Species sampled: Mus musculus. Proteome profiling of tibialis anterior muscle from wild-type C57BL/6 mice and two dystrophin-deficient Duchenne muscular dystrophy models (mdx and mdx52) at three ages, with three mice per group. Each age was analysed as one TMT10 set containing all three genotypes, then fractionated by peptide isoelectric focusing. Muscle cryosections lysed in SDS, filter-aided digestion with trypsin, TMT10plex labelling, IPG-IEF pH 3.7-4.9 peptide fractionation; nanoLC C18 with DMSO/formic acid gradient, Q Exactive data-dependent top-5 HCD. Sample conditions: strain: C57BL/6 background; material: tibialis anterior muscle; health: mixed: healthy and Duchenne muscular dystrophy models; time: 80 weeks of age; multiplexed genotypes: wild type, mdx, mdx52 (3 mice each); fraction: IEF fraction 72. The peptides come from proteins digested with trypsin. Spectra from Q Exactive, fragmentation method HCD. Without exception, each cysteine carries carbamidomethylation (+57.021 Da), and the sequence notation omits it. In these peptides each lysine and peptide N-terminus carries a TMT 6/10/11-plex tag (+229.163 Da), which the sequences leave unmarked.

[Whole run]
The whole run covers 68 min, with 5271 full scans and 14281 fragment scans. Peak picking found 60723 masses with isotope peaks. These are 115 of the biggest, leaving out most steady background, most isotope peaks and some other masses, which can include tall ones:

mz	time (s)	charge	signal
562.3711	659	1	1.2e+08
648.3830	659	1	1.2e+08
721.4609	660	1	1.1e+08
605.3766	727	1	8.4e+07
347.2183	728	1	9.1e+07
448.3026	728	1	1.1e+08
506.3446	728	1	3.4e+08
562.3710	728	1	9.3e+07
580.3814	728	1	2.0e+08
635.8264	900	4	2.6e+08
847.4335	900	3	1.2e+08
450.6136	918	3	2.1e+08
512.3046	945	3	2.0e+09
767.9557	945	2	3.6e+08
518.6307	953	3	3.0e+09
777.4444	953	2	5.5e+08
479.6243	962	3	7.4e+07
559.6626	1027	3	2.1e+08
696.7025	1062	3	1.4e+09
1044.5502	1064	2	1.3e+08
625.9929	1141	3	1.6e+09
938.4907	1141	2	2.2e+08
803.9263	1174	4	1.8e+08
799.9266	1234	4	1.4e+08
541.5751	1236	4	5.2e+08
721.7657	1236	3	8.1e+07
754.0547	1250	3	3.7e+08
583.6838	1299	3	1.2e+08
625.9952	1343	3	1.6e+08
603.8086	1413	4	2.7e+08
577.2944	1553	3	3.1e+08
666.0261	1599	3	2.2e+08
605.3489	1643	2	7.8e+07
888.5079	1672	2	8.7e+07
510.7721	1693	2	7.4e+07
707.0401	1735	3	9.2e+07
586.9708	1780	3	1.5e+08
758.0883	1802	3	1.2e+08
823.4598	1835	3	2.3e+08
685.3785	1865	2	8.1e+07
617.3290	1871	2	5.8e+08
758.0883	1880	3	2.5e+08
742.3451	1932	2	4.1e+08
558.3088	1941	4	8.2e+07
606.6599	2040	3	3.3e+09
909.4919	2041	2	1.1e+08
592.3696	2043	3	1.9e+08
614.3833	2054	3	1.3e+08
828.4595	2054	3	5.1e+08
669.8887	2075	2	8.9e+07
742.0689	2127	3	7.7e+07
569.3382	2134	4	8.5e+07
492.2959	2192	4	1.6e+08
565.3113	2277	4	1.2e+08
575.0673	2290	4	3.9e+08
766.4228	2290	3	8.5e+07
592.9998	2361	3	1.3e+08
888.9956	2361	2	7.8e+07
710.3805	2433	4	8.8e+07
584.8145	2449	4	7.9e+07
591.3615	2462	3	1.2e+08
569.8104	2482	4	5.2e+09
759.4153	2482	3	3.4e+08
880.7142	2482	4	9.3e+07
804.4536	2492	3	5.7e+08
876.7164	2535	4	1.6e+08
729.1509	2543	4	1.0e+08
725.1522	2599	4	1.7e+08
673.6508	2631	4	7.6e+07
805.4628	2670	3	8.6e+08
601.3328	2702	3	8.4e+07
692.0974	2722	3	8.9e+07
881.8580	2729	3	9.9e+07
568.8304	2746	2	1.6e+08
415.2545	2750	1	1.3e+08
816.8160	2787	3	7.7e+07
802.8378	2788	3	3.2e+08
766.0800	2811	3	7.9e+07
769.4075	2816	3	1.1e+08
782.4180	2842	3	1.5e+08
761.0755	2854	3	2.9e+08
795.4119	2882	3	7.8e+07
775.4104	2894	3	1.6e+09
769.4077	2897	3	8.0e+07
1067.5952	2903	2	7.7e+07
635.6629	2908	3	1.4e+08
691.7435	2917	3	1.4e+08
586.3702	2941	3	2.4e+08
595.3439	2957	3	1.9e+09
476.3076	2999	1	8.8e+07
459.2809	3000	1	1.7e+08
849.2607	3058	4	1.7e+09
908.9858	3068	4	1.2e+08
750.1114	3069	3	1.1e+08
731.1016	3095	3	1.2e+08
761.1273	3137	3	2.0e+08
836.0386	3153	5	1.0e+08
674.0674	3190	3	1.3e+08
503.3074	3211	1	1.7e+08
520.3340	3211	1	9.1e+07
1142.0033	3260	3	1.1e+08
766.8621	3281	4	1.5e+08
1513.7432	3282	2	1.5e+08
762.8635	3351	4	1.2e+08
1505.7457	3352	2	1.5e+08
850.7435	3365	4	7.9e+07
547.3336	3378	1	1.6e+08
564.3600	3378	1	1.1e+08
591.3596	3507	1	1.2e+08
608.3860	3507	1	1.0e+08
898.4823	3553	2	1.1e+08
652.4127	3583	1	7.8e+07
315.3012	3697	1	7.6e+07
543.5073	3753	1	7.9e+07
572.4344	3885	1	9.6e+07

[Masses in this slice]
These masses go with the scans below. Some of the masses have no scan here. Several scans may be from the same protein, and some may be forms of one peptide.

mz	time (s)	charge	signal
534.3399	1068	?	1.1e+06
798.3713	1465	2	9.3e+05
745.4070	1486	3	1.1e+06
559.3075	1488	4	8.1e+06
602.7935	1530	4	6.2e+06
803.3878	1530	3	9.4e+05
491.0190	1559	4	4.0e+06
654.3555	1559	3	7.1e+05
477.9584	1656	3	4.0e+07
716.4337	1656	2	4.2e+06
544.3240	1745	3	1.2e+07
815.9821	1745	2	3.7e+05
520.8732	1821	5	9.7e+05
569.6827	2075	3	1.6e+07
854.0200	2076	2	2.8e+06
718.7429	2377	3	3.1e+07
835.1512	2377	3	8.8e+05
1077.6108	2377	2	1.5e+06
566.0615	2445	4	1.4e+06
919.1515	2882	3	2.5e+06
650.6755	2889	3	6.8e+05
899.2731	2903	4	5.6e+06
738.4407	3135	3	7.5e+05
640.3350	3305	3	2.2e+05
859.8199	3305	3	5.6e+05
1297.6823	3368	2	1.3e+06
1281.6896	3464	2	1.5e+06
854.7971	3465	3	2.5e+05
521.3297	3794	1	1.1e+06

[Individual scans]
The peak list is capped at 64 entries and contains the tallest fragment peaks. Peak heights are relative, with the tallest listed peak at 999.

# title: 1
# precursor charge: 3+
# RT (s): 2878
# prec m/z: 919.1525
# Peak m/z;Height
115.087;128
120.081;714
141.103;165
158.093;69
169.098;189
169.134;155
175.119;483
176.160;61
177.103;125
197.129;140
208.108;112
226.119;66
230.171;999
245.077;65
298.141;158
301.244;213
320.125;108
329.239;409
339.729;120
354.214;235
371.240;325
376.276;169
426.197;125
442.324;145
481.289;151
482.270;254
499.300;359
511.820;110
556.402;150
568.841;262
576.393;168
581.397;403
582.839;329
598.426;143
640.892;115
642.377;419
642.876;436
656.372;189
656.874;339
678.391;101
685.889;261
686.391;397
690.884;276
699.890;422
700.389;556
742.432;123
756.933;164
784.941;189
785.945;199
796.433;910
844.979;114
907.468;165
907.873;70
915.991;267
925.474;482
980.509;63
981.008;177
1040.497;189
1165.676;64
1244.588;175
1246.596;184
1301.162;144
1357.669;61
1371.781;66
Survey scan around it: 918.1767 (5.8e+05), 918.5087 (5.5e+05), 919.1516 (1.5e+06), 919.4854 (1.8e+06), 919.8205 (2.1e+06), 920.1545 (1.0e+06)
Possible peptides:
1. VLRPPGGGSNFSLGFDEPAEQPVR (prob. 99%)
From: Jupiter microtubule associated homolog 1 (Jpt1, P97825)
Peak assignments:
- 120.081: imm F
- 141.103: internal PA-CO
- 158.093: y1-NH3
- 169.098: internal PA
- 169.134: internal PV-CO
- 175.119: y1
- 197.129: internal PV
- 226.119: internal QP
- 230.171: cleaved tag
- 245.077: internal DE
- 298.141: internal EPA
- 301.244: a1
- 320.125: internal GFD
- 329.239: b1
- 339.729: b4-NH3++
- 354.214: y3-NH3
- 371.240: y3
- 426.197: internal PAEQ
- 442.324: b2
- 481.289: y4-H2O
- 482.270: y4-NH3
- 499.300: y4
- 581.397: b3-NH3
- 582.839: b10++
- 598.426: b3
- 656.372: b11++
- 690.884: b12-H2O++
- 699.890: b12++
- 700.389: b12++ M+1
- 784.941: b14++
- 796.433: y7
- 907.468: y8-H2O
- 915.991: b16++
- 925.474: y8
- 980.509: b17++
- 1040.497: y9
- 1244.588: y11
- 1357.669: y12

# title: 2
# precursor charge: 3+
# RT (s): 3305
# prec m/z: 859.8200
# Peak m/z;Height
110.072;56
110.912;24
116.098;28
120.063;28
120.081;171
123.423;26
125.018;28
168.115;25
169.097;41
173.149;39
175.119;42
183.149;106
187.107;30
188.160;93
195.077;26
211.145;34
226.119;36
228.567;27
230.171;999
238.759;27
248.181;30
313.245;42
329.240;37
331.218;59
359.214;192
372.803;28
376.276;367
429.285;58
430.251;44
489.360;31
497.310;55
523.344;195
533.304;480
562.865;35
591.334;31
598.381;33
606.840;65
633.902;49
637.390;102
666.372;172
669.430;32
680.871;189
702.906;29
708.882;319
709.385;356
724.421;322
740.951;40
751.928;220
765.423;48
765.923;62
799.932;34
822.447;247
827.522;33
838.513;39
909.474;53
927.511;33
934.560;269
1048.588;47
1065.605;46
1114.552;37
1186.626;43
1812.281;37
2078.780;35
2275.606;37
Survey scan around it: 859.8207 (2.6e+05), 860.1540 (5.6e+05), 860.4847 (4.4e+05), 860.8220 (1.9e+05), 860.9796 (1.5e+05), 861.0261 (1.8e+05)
Possible peptides:
1. EAYKDFFGINPISNFK (prob. 99%)
From: Sarcalumenin (Srl, Q7TQ48)
Peak assignments:
- 120.081: imm F
- 183.149: internal PI-CO
- 211.145: internal PI
- 230.171: cleaved tag
- 331.218: a1
- 359.214: b1
- 376.276: y1
- 430.251: b2
- 523.344: y2
- 533.304: b5++
- 606.840: b6++
- 637.390: y3
- 708.882: b8++
- 709.385: b8++ M+1
- 724.421: y4
- 765.423: b9++
- 765.923: b9++ M+1
- 822.447: b10++
- 927.511: b12++
- 934.560: y6
- 1048.588: y7
- 1065.605: b5

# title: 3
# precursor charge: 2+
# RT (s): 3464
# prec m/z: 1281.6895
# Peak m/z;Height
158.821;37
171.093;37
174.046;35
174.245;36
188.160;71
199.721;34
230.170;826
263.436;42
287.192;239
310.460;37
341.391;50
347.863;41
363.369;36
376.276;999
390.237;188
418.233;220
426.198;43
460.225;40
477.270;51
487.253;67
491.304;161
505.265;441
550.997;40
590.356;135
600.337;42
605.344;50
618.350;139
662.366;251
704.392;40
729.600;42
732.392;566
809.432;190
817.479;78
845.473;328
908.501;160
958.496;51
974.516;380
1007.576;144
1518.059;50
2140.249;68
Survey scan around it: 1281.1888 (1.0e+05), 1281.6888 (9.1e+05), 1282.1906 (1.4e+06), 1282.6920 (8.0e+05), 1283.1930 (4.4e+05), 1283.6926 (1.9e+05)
Possible peptides:
1. GMSLNLEPDNVGVVVFGNDK (prob. 99%)
From: ATP synthase F(1) complex subunit alpha, mitochondrial (Atp5f1a, Q03265)
Peak assignments:
- 230.170: cleaved tag
- 287.192: b1
- 376.276: y1
- 390.237: a2
- 418.233: b2
- 426.198: internal PDNV
- 477.270: a3
- 487.253: b3-H2O
- 491.304: y2
- 505.265: b3
- 590.356: a4
- 600.337: b4-H2O
- 605.344: y3
- 618.350: b4
- 662.366: y4
- 704.392: a5
- 732.392: b5
- 809.432: y5
- 817.479: a6
- 845.473: b6
- 908.501: y6
- 974.516: b7
- 1007.576: y7

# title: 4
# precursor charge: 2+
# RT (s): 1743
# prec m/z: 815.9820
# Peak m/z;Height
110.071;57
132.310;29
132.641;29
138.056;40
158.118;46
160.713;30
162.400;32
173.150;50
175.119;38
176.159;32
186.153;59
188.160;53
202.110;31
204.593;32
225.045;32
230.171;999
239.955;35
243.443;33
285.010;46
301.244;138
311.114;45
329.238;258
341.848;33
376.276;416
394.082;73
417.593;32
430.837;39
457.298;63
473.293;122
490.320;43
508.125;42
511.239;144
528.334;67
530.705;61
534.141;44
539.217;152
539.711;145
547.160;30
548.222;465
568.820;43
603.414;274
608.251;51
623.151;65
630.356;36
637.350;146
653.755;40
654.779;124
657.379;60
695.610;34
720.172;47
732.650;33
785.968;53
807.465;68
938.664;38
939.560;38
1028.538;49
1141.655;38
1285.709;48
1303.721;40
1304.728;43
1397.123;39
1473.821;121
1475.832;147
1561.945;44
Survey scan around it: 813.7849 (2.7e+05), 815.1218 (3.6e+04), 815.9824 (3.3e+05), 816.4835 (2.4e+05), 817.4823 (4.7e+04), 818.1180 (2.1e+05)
Possible peptides:
1. VQAELEEARK (prob. 95%)
From: Lamin-B2 (Lmnb2, P21619)
Peak assignments:
- 230.171: cleaved tag
- 301.244: a1
- 329.238: b1
- 376.276: y1
- 457.298: b2
- 528.334: b3
- 603.414: y3
- 657.379: b4
- 807.465: parent-NH3++
- 1028.538: b7

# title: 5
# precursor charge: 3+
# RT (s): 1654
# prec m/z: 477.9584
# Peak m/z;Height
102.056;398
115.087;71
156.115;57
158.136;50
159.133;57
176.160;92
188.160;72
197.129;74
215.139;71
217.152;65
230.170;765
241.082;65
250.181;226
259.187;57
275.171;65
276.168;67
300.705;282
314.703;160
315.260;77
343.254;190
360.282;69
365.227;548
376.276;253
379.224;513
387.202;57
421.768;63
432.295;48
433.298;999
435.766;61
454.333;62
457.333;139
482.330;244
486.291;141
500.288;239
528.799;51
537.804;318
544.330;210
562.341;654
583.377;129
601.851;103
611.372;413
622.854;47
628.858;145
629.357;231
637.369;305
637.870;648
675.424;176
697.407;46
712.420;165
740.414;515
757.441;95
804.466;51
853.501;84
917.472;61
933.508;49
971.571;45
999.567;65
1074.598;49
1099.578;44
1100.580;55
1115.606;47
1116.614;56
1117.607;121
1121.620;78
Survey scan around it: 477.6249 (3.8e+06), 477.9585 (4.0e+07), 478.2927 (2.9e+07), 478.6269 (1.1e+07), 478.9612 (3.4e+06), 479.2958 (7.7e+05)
Possible peptides:
1. LREEIEGK (prob. 99%)
From: Periostin (Postn, Q62009)
Peak assignments:
- 102.056: imm E
- 217.152: y2++
- 230.170: cleaved tag
- 250.181: b2++
- 314.703: b3++
- 315.260: a1
- 343.254: b1
- 376.276: y1
- 379.224: b4++
- 433.298: y2
- 435.766: b5++
- 482.330: b2-NH3
- 500.288: b6++
- 528.799: b7++
- 544.330: y3-H2O
- 562.341: y3
- 611.372: b3-NH3
- 675.424: y4
- 740.414: b4-NH3
- 757.441: b4
- 804.466: y5
- 853.501: b5-NH3
- 933.508: y6
- 971.571: a6
- 999.567: b6

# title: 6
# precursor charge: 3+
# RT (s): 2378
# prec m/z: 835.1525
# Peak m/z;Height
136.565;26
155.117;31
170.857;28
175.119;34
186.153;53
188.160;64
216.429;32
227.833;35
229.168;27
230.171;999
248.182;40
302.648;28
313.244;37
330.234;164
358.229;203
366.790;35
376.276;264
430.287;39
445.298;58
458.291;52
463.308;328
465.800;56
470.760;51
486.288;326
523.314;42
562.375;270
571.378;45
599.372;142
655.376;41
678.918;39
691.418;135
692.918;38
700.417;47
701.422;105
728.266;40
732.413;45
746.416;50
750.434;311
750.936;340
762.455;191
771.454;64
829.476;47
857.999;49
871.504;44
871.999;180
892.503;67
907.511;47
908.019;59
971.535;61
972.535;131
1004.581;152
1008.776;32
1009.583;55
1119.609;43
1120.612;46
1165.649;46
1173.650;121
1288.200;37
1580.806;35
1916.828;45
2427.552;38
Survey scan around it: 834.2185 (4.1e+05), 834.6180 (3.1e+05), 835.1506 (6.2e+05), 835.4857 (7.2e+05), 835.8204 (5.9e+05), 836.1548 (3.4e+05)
Possible peptides:
1. QQITAQKQDLEAEVSK (prob. 99%)
From: Protein diaphanous homolog 1 (Diaph1, O08808)
Peak assignments:
- 230.171: cleaved tag
- 330.234: a1
- 358.229: b1
- 376.276: y1
- 445.298: y2-H2O
- 458.291: a2
- 463.308: y2
- 486.288: b2
- 562.375: y3
- 571.378: a3
- 599.372: b3
- 691.418: y4
- 692.918: b8++
- 700.417: b4
- 750.434: b9++
- 750.936: b9++ M+1
- 762.455: y5
- 771.454: b5
- 829.476: parent-NH3+++
- 971.535: b13++
- 1004.581: y7
- 1009.583: y14++
- 1119.609: y8
- 1120.612: y8 M+1

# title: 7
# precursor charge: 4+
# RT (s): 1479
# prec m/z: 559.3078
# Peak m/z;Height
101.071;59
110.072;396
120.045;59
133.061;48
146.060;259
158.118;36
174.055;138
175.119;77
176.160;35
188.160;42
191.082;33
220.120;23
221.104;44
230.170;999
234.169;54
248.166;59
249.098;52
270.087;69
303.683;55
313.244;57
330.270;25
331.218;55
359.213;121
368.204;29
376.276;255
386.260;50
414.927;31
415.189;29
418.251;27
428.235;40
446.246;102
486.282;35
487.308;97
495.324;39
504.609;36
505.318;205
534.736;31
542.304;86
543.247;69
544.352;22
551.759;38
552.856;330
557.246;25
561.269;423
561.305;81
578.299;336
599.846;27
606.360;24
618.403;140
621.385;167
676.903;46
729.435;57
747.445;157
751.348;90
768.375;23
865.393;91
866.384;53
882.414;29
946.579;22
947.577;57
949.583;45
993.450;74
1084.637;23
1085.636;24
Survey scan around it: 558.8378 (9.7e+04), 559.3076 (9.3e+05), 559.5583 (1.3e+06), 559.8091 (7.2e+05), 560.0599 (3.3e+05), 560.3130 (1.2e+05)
Possible peptides:
1. ESDW(kyn)NQHKELEK (prob. 90%)
From: Myc box-dependent-interacting protein 1 (Bin1, O08539)
Peak assignments:
- 101.071: imm Q
- 110.072: imm H
- 230.170: cleaved tag
- 331.218: a1
- 359.213: b1
- 376.276: y1
- 418.251: a2
- 428.235: b2-H2O
- 446.246: b2
- 487.308: y2-H2O
- 495.324: internal HK
- 505.318: y2
- 552.856: y5++
- 557.246: b7-NH3++
- 561.269: b3
- 618.403: y3
- 621.385: y6++
- 676.903: y7-NH3++
- 729.435: y4-H2O
- 747.445: y4
- 751.348: b4
- 865.393: b5
- 993.450: b6

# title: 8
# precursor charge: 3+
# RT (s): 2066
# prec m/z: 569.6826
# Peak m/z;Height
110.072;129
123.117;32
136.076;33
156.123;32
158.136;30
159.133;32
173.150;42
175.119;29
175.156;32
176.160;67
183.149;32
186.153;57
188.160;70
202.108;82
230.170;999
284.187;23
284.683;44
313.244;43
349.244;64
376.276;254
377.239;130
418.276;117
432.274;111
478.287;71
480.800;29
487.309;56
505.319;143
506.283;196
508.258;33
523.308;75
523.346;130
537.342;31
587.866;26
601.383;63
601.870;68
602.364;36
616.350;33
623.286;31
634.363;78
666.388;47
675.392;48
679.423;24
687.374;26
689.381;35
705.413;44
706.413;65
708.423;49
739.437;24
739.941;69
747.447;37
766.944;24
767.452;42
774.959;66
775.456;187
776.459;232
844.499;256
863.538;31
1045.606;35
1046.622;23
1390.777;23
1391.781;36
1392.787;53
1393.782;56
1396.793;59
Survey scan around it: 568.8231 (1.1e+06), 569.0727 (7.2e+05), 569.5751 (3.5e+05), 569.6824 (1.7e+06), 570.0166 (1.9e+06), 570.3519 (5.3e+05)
Possible peptides:
1. FEKPLEEK (prob. 99%)
From: SERPINE1 mRNA-binding protein 1 (Serbp1, Q9CY58)
Peak assignments:
- 230.170: cleaved tag
- 349.244: a1
- 376.276: y1
- 377.239: b1
- 432.274: b3++
- 478.287: a2
- 480.800: b4++
- 487.309: y2-H2O
- 505.319: y2
- 506.283: b2
- 537.342: b5++
- 601.383: y6++
- 601.870: b6++
- 616.350: y3-H2O
- 634.363: y3
- 666.388: b7++
- 747.447: y4
- 844.499: y5
- 863.538: b3

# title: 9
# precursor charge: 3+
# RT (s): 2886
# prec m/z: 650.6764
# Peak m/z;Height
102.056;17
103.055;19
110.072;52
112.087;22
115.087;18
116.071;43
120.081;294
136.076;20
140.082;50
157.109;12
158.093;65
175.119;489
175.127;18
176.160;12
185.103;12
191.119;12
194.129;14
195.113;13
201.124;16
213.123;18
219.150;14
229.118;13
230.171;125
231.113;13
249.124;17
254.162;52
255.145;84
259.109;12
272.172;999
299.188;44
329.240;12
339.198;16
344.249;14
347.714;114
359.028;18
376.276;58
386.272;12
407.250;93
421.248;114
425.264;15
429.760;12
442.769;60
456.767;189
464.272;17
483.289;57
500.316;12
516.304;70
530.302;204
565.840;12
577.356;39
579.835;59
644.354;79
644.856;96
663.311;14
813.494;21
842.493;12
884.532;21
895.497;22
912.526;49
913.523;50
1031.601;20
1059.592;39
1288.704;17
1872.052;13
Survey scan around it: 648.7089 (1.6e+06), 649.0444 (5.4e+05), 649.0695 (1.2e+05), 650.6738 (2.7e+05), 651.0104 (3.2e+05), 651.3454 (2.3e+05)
Possible peptides:
1. RGGPPFAFVEFEDPR (prob. 99%)
From: Serine/arginine-rich splicing factor 1 (Srsf1, Q6PDM2)
Peak assignments:
- 102.056: imm E
- 112.087: imm R-NH3
- 120.081: imm F
- 157.109: y1-H2O
- 158.093: y1-NH3
- 175.119: y1
- 195.113: internal PP
- 201.124: internal VE-CO
- 229.118: internal VE
- 230.171: cleaved tag
- 254.162: y2-H2O
- 255.145: y2-NH3
- 272.172: y2
- 299.188: b4++
- 339.198: b5-NH3++
- 347.714: b5++
- 386.272: b1
- 421.248: b6++
- 456.767: b7++
- 483.289: b3-NH3
- 500.316: b3
- 530.302: b8++
- 579.835: b9++
- 644.354: b10++
- 644.856: b10++ M+1
- 663.311: y5
- 884.532: a7
- 895.497: b7-NH3
- 912.526: b7
- 913.523: b7 M+1
- 1031.601: a8
- 1059.592: b8

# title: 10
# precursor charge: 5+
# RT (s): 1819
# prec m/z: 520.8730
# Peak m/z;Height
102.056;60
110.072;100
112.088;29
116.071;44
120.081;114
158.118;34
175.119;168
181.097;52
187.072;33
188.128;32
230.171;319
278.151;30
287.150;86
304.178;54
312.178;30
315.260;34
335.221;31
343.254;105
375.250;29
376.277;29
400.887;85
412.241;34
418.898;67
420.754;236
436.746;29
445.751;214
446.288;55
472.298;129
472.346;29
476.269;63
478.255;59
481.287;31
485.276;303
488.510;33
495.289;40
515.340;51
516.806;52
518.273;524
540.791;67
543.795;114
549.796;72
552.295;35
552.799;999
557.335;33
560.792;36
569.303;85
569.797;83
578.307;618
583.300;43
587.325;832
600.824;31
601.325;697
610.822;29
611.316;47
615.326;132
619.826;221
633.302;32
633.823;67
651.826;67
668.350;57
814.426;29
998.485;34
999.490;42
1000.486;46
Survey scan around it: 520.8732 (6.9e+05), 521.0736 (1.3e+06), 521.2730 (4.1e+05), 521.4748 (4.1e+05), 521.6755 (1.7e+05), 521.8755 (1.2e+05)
Possible peptides:
1. LEDFRVDPPM(ox)GEEGNHKR (prob. 99%)
From: La-related protein 1 (Larp1, Q6ZQ58)
Peak assignments:
- 102.056: imm E
- 110.072: imm H
- 112.088: imm R-NH3
- 120.081: imm F
- 175.119: y1
- 187.072: internal GE
- 230.171: cleaved tag
- 304.178: internal FR
- 315.260: a1
- 335.221: y3++
- 343.254: b1
- 412.241: y5-NH3++
- 420.754: y5++
- 436.746: b5-H2O++
- 445.751: b5++
- 472.298: b2
- 476.269: y6-H2O++
- 485.276: y6++
- 495.289: b6++
- 518.273: internal DFRV
- 540.791: y7-H2O++
- 543.795: b7-H2O++
- 549.796: y7++
- 552.799: b7++
- 569.797: y8-NH3++
- 578.307: y8++
- 587.325: b3
- 601.325: b8++
- 619.826: y9-CH4SO++
- 651.826: y9++

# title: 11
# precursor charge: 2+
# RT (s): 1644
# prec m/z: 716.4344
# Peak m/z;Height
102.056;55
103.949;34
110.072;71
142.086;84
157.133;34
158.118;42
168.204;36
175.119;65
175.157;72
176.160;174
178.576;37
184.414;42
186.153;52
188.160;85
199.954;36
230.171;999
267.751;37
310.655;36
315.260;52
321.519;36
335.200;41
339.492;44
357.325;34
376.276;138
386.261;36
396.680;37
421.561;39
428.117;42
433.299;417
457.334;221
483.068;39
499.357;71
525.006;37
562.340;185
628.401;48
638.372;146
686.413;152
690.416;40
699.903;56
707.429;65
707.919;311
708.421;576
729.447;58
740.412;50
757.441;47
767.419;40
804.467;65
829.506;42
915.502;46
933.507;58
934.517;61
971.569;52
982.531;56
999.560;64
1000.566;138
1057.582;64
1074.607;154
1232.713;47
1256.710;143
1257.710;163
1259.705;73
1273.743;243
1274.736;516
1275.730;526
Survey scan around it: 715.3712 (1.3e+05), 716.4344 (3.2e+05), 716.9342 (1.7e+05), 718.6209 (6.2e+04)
The same neutral mass as scan 5, at another charge and at about the same time. Recurring here: that scan's b4, b6, y1, y2, y3, y5 and y6.
Possible peptides:
1. LREEIEGK (prob. 99%)
From: Periostin (Postn, Q62009)
Peak assignments:
- 102.056: imm E
- 230.171: cleaved tag
- 315.260: a1
- 376.276: y1
- 433.299: y2
- 499.357: b2
- 562.340: y3
- 628.401: b3
- 707.429: parent-H2O++
- 707.919: parent-NH3++
- 729.447: a4
- 740.412: b4-NH3
- 757.441: b4
- 804.467: y5
- 915.502: y6-H2O
- 933.507: y6
- 934.517: y6 M+1
- 971.569: a6
- 999.560: b6

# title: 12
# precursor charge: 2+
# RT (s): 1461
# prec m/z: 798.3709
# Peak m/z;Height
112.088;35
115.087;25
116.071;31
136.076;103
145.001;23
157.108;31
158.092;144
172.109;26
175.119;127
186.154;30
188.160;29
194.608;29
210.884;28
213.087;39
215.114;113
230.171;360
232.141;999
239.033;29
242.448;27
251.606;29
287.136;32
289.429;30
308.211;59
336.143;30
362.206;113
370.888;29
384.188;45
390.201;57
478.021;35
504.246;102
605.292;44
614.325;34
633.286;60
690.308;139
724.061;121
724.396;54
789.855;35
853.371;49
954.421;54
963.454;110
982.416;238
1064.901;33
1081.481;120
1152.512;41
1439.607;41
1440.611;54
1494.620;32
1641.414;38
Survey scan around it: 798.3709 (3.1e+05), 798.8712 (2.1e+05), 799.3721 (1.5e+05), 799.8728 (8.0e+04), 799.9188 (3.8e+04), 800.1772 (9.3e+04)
Possible peptides:
1. CNEGYEVAPDGR (prob. 99%)
From: Fibrillin-1 (Fbn1, Q61554)
Peak assignments:
- 112.088: imm R-NH3
- 136.076: imm Y
- 157.108: y1-H2O
- 158.092: y1-NH3
- 175.119: y1
- 213.087: internal PD
- 215.114: y2-NH3
- 230.171: cleaved tag
- 232.141: y2
- 362.206: a1
- 390.201: b1
- 504.246: b2
- 605.292: a3
- 614.325: y6
- 633.286: b3
- 690.308: b4
- 789.855: parent-NH3++
- 853.371: b5
- 954.421: a6
- 963.454: y9
- 982.416: b6
- 1081.481: b7
- 1152.512: b8

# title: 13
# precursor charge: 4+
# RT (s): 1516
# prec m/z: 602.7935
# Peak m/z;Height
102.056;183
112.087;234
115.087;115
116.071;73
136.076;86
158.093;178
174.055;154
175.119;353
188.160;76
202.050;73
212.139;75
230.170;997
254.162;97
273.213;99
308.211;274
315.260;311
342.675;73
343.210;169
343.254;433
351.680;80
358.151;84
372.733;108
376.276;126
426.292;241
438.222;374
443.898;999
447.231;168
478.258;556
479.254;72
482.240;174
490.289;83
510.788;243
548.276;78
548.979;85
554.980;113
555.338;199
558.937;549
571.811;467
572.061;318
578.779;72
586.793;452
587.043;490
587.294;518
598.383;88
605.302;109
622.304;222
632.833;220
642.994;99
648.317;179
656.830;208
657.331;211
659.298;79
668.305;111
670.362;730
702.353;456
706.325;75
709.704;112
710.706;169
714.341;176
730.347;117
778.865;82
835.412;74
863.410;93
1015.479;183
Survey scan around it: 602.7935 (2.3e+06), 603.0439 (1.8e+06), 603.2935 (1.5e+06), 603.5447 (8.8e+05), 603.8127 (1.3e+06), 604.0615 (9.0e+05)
Possible peptides:
1. LM(ox)EDTEDW(diox)RPRPGTGQSR (prob. 85%)
From: PDZ and LIM domain protein 7 (Pdlim7, Q3TJD7)
Peak assignments:
- 102.056: imm E
- 112.087: imm R-NH3
- 158.093: y1-NH3
- 175.119: y1
- 230.170: cleaved tag
- 315.260: a1
- 342.675: y7-H2O++
- 343.254: b1
- 351.680: y7++
- 426.292: b2-CH4SO
- 443.898: y11+++
- 447.231: y4
- 478.258: y9++
- 482.240: y12+++
- 490.289: b2
- 548.276: y5
- 555.338: b3-CH4SO
- 558.937: y14+++
- 586.793: parent-CH4SO++++
- 587.043: parent-CH4SO++++ M+1
- 587.294: y6-H2O
- 605.302: y6
- 656.830: y11-NH3++
- 657.331: y11-NH3++ M+1
- 670.362: b4-CH4SO
- 702.353: y7
- 714.341: y12-NH3++
- 778.865: y13-NH3++
- 835.412: b5
- 1015.479: b7-CH4SO

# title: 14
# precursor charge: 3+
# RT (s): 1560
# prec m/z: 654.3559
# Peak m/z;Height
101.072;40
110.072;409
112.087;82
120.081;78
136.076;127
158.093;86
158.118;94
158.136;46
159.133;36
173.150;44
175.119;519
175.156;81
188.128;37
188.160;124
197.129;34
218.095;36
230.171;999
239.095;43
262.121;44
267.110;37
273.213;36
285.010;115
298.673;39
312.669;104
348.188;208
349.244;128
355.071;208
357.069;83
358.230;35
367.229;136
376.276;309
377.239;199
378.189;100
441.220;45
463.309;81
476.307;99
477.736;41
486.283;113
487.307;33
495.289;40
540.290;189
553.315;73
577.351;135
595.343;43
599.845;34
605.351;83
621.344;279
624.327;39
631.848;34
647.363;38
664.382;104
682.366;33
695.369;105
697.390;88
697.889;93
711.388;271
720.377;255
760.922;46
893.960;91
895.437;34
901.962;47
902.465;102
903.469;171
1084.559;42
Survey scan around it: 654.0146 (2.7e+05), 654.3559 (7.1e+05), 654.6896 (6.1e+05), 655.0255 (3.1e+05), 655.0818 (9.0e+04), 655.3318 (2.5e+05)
Possible peptides:
1. FVEDTKNEVHER (prob. 99%)
From: Carbonyl reductase [NADPH] 3 (Cbr3, Q8K354)
Peak assignments:
- 110.072: imm H
- 112.087: imm R-NH3
- 120.081: imm F
- 158.093: y1-NH3
- 175.119: y1
- 230.171: cleaved tag
- 349.244: a1
- 377.239: b1
- 441.220: y3
- 476.307: b2
- 540.290: y4
- 577.351: a3
- 605.351: b3
- 621.344: y8++
- 711.388: b8++
- 720.377: b4
- 760.922: b9++

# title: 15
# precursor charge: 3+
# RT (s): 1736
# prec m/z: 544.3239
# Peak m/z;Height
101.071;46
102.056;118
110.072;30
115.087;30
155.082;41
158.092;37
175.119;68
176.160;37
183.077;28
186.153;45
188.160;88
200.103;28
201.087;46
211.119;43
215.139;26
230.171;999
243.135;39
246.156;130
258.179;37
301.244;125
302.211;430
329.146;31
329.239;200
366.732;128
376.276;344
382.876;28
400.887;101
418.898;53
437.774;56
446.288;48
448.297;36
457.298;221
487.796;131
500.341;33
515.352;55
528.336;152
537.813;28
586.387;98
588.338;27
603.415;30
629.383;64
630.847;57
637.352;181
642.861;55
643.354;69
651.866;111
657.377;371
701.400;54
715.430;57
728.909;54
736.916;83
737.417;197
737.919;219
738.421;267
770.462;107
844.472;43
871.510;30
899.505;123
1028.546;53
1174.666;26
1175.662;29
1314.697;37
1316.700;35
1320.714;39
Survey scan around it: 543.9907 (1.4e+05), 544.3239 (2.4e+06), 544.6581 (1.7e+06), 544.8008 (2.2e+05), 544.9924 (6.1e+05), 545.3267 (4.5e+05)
The same neutral mass as scan 4, in a different charge state and at about the same time. Recurring here: that scan's b1, b2, b3, b4, b7, y1 and y3.
Possible peptides:
1. VQAELEEARK (prob. 99%)
From: Lamin-B2 (Lmnb2, P21619)
Peak assignments:
- 101.071: imm Q
- 102.056: imm E
- 183.077: internal AE-H2O
- 200.103: internal QA
- 201.087: internal AE
- 215.139: internal EL-CO
- 230.171: cleaved tag
- 243.135: internal EL
- 258.179: y2-NH3++
- 301.244: a1
- 302.211: y3++
- 329.146: internal QAE
- 329.239: b1
- 366.732: y4++
- 376.276: y1
- 457.298: b2
- 487.796: y6++
- 500.341: a3
- 515.352: y2-NH3
- 528.336: b3
- 586.387: y3-NH3
- 603.415: y3
- 629.383: a4
- 642.861: y9-H2O++
- 643.354: y9-NH3++
- 651.866: y9++
- 657.377: b4
- 715.430: y4-NH3
- 770.462: b5
- 844.472: y5-NH3
- 871.510: a6
- 899.505: b6
- 1028.546: b7
- 1174.666: y8
- 1175.662: y8 M+1

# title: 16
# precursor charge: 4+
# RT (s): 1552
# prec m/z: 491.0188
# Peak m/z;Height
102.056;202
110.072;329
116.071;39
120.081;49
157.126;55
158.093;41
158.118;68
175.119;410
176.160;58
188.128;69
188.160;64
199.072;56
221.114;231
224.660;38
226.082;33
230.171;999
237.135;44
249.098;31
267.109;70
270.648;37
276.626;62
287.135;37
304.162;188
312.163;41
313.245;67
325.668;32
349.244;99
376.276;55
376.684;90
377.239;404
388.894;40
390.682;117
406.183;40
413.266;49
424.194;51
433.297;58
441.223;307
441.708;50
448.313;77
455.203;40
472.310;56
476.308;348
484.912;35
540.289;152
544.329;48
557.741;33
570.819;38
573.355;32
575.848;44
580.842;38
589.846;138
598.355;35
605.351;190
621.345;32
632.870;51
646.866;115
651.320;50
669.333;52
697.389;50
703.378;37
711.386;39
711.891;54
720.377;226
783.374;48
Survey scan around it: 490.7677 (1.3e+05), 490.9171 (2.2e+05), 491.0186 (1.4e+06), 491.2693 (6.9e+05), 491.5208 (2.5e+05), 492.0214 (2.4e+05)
Same neutral mass as scan 14, in a different charge state and at about the same time. Recurring here: that scan's b2, b3, b4, b8++, y1, y3, y4 and y8++.
Possible peptides:
1. FVEDTKNEVHER (prob. 99%)
From: Carbonyl reductase [NADPH] 3 (Cbr3, Q8K354)
Peak assignments:
- 102.056: imm E
- 110.072: imm H
- 120.081: imm F
- 158.093: y1-NH3
- 175.119: y1
- 221.114: y3++
- 230.171: cleaved tag
- 237.135: internal VH
- 249.098: internal HE-H2O
- 267.109: internal HE
- 270.648: y4++
- 287.135: y2-NH3
- 304.162: y2
- 349.244: a1
- 377.239: b1
- 424.194: y3-NH3
- 441.223: y3
- 448.313: a2
- 472.310: internal KN
- 476.308: b2
- 540.289: y4
- 570.819: y7++
- 573.355: internal TKN
- 580.842: b6-H2O++
- 589.846: b6++
- 605.351: b3
- 621.345: y8++
- 646.866: b7++
- 651.320: y5-H2O
- 669.333: y5
- 711.386: b8++
- 711.891: b8++ M+1
- 720.377: b4
- 783.374: y6

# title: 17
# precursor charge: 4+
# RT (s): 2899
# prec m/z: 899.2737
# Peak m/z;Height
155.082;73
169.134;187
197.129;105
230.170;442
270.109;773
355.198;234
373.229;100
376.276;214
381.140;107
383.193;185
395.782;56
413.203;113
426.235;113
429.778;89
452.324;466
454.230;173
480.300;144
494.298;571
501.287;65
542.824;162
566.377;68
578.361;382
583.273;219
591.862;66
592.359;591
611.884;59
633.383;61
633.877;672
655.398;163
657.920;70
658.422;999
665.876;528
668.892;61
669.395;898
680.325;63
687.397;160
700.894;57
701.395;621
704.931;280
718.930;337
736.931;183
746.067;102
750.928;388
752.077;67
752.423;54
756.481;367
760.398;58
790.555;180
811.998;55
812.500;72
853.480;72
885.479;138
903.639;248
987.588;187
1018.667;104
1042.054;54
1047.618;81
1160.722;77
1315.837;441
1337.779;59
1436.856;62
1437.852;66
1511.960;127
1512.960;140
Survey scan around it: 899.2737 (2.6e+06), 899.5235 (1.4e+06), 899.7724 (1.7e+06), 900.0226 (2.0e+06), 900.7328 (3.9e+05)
Possible peptides:
1. E(me)QKEPVM(ox)AVPGDLAEPVPSLDLGKK (prob. 90%)
From: Myozenin-3 (Myoz3, Q8R4E4)
Peak assignments:
- 155.082: internal PG
- 169.134: internal PV-CO
- 197.129: internal PV
- 230.170: cleaved tag
- 270.109: internal PGD
- 373.229: b1
- 376.276: y1
- 383.193: internal PGDL
- 395.782: y3++
- 413.203: internal PSLD
- 429.778: b3++
- 452.324: y4++
- 454.230: internal PGDLA
- 494.298: b4++
- 501.287: b2
- 542.824: b5++
- 566.377: y6++
- 583.273: internal PGDLAE
- 592.359: b6++
- 658.422: y8++
- 665.876: b7++
- 701.395: b8++
- 750.928: b9++
- 756.481: y10++
- 790.555: y3
- 811.998: y11-H2O++
- 812.500: y11-H2O++ M+1
- 885.479: b12++
- 903.639: y4
- 987.588: b4
- 1018.667: y5
- 1042.054: b15++
- 1047.618: y16++
- 1315.837: y8
- 1337.779: b8-CH4SO
- 1436.856: b9-CH4SO
- 1437.852: b9-CH4SO M+1
- 1511.960: y10
- 1512.960: y10 M+1

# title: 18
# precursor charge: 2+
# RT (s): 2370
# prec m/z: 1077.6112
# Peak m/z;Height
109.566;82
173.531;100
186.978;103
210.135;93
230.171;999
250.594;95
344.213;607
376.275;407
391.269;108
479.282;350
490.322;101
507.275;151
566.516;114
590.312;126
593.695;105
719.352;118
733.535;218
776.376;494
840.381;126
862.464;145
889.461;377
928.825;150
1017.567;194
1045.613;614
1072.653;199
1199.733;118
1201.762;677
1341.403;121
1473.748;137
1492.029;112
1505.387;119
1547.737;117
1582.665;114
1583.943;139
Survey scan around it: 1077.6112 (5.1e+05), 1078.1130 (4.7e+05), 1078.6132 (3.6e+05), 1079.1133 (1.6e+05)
Possible peptides:
1. NYM(ox)EGLPELEKK (prob. 99%)
From: Mitogen-activated protein kinase 12 (Mapk12, O08911)
Peak assignments:
- 230.171: cleaved tag
- 344.213: b1
- 376.275: y1
- 479.282: a2
- 507.275: b2
- 590.312: b3-CH4SO
- 733.535: y2
- 776.376: b5-CH4SO
- 840.381: b5
- 889.461: b6-CH4SO
- 1045.613: parent-CH4SO++
- 1201.762: y6
- 1583.943: y10-CH4SO

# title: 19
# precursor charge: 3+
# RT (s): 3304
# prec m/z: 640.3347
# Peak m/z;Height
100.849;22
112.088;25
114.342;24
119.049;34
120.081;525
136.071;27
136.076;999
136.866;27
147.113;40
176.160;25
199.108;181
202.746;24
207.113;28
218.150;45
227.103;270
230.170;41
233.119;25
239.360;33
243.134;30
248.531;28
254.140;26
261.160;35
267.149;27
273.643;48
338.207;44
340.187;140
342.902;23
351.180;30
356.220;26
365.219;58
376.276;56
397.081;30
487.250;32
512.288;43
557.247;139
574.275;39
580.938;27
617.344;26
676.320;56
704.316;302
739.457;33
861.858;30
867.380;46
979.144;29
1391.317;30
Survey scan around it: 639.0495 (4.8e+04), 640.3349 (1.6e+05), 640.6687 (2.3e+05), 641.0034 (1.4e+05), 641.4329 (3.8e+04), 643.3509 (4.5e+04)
Possible peptides: none found

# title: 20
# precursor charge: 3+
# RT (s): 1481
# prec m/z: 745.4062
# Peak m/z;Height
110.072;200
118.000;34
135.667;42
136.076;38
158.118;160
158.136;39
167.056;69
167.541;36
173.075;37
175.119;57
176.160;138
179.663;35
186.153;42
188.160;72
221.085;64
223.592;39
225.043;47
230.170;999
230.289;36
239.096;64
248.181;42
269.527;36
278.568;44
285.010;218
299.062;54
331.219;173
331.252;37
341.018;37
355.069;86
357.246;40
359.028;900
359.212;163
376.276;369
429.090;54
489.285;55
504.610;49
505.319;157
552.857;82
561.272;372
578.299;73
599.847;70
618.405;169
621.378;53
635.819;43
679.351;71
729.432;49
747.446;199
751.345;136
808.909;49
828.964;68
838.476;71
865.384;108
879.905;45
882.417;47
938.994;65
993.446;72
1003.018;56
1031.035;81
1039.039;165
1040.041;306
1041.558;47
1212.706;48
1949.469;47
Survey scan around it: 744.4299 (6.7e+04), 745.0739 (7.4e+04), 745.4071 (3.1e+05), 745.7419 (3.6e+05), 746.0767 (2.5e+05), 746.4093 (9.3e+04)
Same neutral mass as scan 7, at another charge and at about the same time. The peaks in common include that scan's b5, b6, y1, y2, y3, y4, y5++ and y6++.
Possible peptides:
1. ESDW(kyn)NQHKELEK (prob. 90%)
From: Myc box-dependent-interacting protein 1 (Bin1, O08539)
Peak assignments:
- 110.072: imm H
- 230.170: cleaved tag
- 331.219: a1
- 359.212: b1
- 376.276: y1
- 505.319: y2
- 552.857: y5++
- 561.272: b3
- 618.405: y3
- 621.378: y6++
- 729.432: y4-H2O
- 747.446: y4
- 751.345: b4
- 808.909: b9++
- 828.964: y9-NH3++
- 865.384: b5
- 993.446: b6

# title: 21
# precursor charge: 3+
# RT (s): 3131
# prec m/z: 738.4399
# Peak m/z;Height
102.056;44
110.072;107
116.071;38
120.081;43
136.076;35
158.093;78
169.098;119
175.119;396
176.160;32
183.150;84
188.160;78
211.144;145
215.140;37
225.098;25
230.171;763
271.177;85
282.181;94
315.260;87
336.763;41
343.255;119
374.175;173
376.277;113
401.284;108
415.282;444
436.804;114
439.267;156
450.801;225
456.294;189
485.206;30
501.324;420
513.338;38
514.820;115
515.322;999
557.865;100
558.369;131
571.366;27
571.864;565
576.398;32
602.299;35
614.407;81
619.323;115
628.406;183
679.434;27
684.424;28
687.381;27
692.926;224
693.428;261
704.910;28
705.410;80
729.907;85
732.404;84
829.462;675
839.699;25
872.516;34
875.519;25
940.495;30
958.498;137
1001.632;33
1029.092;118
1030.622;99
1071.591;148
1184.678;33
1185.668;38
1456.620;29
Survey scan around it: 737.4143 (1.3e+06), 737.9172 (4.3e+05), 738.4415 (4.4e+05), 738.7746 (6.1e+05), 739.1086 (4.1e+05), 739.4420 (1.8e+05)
Possible peptides:
1. LKEAELLEPLM(diox)PAIR (prob. 90%)
From: Coatomer subunit beta (Copb1, Q9JIF7)
Peak assignments:
- 102.056: imm E
- 158.093: y1-NH3
- 169.098: internal PA
- 175.119: y1
- 183.150: internal PL-CO
- 211.144: internal PL
- 230.171: cleaved tag
- 271.177: y2-NH3
- 282.181: internal PAI
- 315.260: a1
- 343.255: b1
- 374.175: internal PLM(diox)
- 415.282: b3++
- 439.267: y4-NH3
- 450.801: b4++
- 456.294: y4
- 515.322: b5++
- 571.864: b6++
- 602.299: y5-NH3
- 619.323: y5
- 628.406: b7++
- 692.926: b8++
- 693.428: b8++ M+1
- 732.404: y6
- 829.462: y7
- 940.495: y8-H2O
- 958.498: y8
- 1071.591: y9
- 1184.678: y10

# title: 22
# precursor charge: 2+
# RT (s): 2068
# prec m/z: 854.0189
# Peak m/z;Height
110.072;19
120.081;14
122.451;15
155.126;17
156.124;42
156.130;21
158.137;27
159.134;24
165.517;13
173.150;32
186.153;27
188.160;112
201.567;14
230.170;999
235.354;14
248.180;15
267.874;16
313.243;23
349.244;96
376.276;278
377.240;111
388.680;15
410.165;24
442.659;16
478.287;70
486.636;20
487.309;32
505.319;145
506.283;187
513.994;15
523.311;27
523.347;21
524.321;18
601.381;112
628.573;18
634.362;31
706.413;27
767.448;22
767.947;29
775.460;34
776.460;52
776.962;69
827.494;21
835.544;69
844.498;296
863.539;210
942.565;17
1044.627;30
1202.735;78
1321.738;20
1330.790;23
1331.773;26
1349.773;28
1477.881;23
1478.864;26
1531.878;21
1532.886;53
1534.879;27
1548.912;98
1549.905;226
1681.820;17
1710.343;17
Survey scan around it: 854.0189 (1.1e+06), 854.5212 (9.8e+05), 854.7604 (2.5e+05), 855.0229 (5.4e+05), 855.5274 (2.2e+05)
The same neutral mass as scan 8, at another charge and at about the same time. The peaks in common include scan 8's b1, b2, b3, y1, y2, y3, y5 and y6++.
Possible peptides:
1. FEKPLEEK (prob. 99%)
From: SERPINE1 mRNA-binding protein 1 (Serbp1, Q9CY58)
Peak assignments:
- 120.081: imm F
- 230.170: cleaved tag
- 349.244: a1
- 376.276: y1
- 377.240: b1
- 478.287: a2
- 487.309: y2-H2O
- 505.319: y2
- 506.283: b2
- 601.381: y6++
- 634.362: y3
- 835.544: a3
- 844.498: y5
- 863.539: b3
- 1330.790: y7
- 1331.773: b7

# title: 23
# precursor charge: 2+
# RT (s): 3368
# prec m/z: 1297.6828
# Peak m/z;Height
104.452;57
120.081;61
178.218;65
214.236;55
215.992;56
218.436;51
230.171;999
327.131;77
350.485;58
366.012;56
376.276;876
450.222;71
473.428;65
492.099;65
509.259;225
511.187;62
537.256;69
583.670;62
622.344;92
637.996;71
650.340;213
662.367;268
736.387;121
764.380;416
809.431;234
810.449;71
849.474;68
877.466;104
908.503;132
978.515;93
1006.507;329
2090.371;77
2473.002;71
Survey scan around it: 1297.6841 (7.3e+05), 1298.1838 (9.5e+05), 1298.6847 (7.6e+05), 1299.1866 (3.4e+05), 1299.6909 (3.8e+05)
Relative to scan 3, the neutral mass is about 31.99 Da heavier. The peaks in common include that scan's y1, y4, y5 and y6. Moved by the same mass: that scan's b2 to 450.222, b3 to 537.256, b4 to 650.340, b5 to 764.380, b6 to 877.466.
Possible peptides:
1. GM(diox)SLNLEPDNVGVVVFGNDK (prob. 90%)
From: ATP synthase F(1) complex subunit alpha, mitochondrial (Atp5f1a, Q03265)
Peak assignments:
- 120.081: imm F
- 230.171: cleaved tag
- 327.131: internal PDN
- 376.276: y1
- 450.222: b2
- 509.259: a3
- 537.256: b3
- 622.344: a4
- 650.340: b4
- 662.367: y4
- 736.387: a5
- 764.380: b5
- 809.431: y5
- 849.474: a6
- 877.466: b6
- 908.503: y6
- 978.515: a7
- 1006.507: b7

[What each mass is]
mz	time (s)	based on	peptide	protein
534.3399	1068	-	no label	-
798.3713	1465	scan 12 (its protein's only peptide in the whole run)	CNEGYEVAPDGR	Fbn1 (rests on one peptide)
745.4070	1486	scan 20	ESDW(kyn)NQHKELEK	Bin1
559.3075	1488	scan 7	ESDW(kyn)NQHKELEK	Bin1
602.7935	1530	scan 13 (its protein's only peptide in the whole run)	LM(ox)EDTEDW(diox)RPRPGTGQSR	Pdlim7 (rests on one peptide)
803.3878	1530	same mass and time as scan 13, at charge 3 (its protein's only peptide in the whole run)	LM(ox)EDTEDW(diox)RPRPGTGQSR	Pdlim7 (rests on one peptide)
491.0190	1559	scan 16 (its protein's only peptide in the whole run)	FVEDTKNEVHER	Cbr3 (rests on one peptide)
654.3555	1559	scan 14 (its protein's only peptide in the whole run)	FVEDTKNEVHER	Cbr3 (rests on one peptide)
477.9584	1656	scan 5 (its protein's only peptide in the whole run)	LREEIEGK	Postn (rests on one peptide)
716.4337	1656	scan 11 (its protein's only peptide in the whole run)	LREEIEGK	Postn (rests on one peptide)
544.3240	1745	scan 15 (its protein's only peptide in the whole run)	VQAELEEARK	Lmnb2 (rests on one peptide)
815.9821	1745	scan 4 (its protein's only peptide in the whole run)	VQAELEEARK	Lmnb2 (rests on one peptide)
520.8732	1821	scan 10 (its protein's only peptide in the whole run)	LEDFRVDPPM(ox)GEEGNHKR	Larp1 (rests on one peptide)
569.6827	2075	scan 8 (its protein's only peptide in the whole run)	FEKPLEEK	Serbp1 (rests on one peptide)
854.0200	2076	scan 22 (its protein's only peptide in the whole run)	FEKPLEEK	Serbp1 (rests on one peptide)
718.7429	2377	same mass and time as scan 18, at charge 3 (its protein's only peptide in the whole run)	NYM(ox)EGLPELEKK	Mapk12 (rests on one peptide)
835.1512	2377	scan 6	QQITAQKQDLEAEVSK	Diaph1
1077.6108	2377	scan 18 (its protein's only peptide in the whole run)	NYM(ox)EGLPELEKK	Mapk12 (rests on one peptide)
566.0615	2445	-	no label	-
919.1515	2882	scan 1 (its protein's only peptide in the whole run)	VLRPPGGGSNFSLGFDEPAEQPVR	Jpt1 (rests on one peptide)
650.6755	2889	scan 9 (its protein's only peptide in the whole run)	RGGPPFAFVEFEDPR	Srsf1 (rests on one peptide)
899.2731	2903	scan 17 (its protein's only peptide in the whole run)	E(me)QKEPVM(ox)AVPGDLAEPVPSLDLGKK	Myoz3 (rests on one peptide)
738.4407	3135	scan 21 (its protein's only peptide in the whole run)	LKEAELLEPLM(diox)PAIR	Copb1 (rests on one peptide)
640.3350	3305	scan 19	no label	-
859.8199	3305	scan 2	EAYKDFFGINPISNFK	Srl
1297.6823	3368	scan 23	GM(diox)SLNLEPDNVGVVVFGNDK	Atp5f1a
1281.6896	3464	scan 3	GMSLNLEPDNVGVVVFGNDK	Atp5f1a
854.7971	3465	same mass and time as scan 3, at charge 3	GMSLNLEPDNVGVVVFGNDK	Atp5f1a
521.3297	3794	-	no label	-